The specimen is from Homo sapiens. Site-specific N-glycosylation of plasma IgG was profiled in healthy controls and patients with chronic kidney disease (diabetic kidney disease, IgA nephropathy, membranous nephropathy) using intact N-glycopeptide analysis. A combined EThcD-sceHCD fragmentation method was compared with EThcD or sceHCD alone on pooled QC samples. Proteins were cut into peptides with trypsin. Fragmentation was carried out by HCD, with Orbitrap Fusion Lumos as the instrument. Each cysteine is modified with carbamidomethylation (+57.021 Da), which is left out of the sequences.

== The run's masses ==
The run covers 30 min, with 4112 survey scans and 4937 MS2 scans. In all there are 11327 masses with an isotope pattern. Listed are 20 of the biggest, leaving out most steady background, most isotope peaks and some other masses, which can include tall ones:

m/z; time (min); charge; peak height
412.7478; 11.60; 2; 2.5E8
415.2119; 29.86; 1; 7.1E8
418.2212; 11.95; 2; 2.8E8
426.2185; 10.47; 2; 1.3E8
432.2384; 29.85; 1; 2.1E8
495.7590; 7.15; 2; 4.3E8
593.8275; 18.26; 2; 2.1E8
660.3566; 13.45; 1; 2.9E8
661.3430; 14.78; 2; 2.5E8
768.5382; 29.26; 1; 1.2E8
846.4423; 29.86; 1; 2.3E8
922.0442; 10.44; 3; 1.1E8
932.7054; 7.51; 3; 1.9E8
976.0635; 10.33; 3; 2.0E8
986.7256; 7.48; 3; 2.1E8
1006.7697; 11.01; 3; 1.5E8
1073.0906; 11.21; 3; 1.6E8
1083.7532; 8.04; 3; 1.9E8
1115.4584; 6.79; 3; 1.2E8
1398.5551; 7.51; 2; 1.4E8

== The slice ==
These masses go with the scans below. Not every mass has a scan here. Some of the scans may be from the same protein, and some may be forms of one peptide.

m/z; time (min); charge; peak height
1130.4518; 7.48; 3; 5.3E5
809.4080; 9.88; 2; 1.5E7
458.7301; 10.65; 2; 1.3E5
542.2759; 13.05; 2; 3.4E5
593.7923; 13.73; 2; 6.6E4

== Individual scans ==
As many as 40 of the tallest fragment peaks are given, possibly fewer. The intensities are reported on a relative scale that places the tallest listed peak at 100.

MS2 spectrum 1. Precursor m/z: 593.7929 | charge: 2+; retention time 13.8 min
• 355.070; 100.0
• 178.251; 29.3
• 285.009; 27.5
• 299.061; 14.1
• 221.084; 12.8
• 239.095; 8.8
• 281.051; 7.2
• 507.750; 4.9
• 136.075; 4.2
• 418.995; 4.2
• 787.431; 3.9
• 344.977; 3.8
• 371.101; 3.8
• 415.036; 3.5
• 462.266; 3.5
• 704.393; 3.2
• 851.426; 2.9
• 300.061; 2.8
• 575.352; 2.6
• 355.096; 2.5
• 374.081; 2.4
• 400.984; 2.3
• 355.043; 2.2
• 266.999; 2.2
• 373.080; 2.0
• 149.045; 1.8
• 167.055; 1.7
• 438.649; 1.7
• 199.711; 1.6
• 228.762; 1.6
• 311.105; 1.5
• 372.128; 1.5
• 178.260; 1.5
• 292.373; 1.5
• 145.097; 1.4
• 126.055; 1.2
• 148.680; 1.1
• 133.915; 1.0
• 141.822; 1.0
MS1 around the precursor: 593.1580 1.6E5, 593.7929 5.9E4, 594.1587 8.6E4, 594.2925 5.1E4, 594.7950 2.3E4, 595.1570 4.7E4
Annotated peaks:
462.266	y(4)+
575.352	y(5)+ +L
704.393	y(6)+ +E
851.426	y(7)+ +M[+15.9949]
507.750	y(8)++ +Y
787.431	y(7)-CH4SO+
145.097	a(2)+
136.075	imm. Y
Peptide call: TAYM[+15.9949]ELSSLR [90%]
Protein: Immunoglobulin heavy variable 1-69D (IGHV1-69D, A0A0B4J2H0) (or a close relative)

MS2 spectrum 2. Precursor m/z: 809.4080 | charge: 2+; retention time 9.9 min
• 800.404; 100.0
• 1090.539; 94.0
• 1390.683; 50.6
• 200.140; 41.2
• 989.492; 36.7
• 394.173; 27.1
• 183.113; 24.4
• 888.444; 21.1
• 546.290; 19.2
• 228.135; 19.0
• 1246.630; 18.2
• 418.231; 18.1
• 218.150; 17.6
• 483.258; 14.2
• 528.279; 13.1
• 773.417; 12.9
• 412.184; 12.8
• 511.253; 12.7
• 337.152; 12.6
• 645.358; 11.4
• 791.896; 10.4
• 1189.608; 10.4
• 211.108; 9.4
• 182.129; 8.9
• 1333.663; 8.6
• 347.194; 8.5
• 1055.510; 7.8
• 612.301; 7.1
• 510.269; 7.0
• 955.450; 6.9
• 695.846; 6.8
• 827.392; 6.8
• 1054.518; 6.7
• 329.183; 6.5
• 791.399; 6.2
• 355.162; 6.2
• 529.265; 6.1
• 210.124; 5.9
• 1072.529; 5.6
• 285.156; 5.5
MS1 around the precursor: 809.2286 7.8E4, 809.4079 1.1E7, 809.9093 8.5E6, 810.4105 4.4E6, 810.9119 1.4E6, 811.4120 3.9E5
Annotated peaks:
218.150	y(2)+ +AK
347.194	y(3)+ +E
418.231	y(4)+ +A
546.290	y(5)+ +Q
645.358	y(6)+ +V
773.417	y(7)+ +Q
888.444	y(8)+ +D
989.492	y(9)+ +T
1090.539	y(10)+ +T
1189.608	y(11)+ +V
1246.630	y(12)+ +G
1333.663	y(13)+ +S
1390.683	y(14)+ +G
695.846	y(14)++
228.135	b(2)+ +QV
285.156	b(3)+ +G
528.279	b(6)+ +SGV
1072.529	b(11)+
329.183	y(3)-H2O+
529.265	y(5)-NH3+
210.124	b(2)-H2O+
211.108	b(2)-NH3+
355.162	b(4)-NH3+
412.184	b(5)-NH3+
510.269	b(6)-H2O+
511.253	b(6)-NH3+
612.301	b(7)-NH3+
827.392	b(9)-H2O+
955.450	b(10)-H2O+
1054.518	b(11)-H2O+
1055.510	b(11)-NH3+
200.140	a(2)+
800.404	precursor-H2O++
Peptide call: QVGSGVTTDQVQAEAK [99%]
Protein: Immunoglobulin heavy constant mu (IGHM, P01871) (or a close relative)

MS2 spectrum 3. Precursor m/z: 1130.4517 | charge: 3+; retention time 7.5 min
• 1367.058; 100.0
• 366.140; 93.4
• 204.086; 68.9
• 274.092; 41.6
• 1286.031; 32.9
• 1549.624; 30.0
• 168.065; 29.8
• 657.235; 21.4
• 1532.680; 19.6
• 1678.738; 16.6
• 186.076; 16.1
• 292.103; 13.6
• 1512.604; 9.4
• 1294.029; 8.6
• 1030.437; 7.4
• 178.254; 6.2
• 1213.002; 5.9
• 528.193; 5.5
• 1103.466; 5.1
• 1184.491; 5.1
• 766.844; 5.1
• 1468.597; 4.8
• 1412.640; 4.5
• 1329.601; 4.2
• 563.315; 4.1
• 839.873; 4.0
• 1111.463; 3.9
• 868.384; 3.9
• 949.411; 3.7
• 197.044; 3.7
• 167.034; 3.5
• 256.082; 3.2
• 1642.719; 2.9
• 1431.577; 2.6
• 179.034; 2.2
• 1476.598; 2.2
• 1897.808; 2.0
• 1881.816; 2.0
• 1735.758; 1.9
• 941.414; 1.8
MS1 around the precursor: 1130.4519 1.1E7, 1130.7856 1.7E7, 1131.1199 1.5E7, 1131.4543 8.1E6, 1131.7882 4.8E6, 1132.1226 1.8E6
Annotated peaks: no ion series assigned
Peptide call: no peptide assigned

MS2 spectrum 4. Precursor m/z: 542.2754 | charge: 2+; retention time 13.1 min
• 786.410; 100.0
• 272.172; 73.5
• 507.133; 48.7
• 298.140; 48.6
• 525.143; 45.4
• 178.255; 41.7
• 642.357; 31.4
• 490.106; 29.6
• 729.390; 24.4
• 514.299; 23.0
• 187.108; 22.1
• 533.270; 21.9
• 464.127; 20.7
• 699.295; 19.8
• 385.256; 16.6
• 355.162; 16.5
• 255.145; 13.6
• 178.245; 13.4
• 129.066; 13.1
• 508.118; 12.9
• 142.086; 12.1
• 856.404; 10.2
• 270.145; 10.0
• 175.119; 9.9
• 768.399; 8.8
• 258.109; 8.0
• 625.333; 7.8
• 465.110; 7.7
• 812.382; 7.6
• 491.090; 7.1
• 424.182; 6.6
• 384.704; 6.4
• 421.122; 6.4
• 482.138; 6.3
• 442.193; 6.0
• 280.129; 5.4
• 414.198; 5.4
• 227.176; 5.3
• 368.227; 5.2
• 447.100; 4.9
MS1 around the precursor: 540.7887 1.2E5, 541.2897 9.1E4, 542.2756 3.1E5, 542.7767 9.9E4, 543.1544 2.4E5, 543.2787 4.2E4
Annotated peaks: no ion series assigned
Peptide call: unknown

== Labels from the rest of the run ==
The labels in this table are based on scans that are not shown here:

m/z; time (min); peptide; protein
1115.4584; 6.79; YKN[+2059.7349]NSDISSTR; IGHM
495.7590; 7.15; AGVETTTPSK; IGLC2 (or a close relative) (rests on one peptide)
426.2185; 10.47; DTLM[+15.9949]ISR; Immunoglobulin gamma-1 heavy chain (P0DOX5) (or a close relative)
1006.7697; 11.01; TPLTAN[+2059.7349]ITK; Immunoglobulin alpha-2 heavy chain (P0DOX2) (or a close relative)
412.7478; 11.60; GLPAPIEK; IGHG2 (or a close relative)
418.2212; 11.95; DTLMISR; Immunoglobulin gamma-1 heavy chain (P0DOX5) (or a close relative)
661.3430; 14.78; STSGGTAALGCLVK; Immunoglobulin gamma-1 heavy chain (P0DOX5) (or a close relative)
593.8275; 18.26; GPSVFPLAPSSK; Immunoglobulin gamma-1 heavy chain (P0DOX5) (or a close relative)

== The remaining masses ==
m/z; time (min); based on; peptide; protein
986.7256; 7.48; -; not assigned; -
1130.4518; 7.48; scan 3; not assigned; -
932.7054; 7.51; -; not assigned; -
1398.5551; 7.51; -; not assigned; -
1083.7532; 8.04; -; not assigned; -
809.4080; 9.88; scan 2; QVGSGVTTDQVQAEAK; IGHM (or a close relative)
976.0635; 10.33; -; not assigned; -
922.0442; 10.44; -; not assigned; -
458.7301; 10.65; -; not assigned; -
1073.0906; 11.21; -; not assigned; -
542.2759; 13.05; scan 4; not assigned; -
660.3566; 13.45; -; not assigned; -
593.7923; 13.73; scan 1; TAYM[+15.9949]ELSSLR; IGHV1-69D (or a close relative)
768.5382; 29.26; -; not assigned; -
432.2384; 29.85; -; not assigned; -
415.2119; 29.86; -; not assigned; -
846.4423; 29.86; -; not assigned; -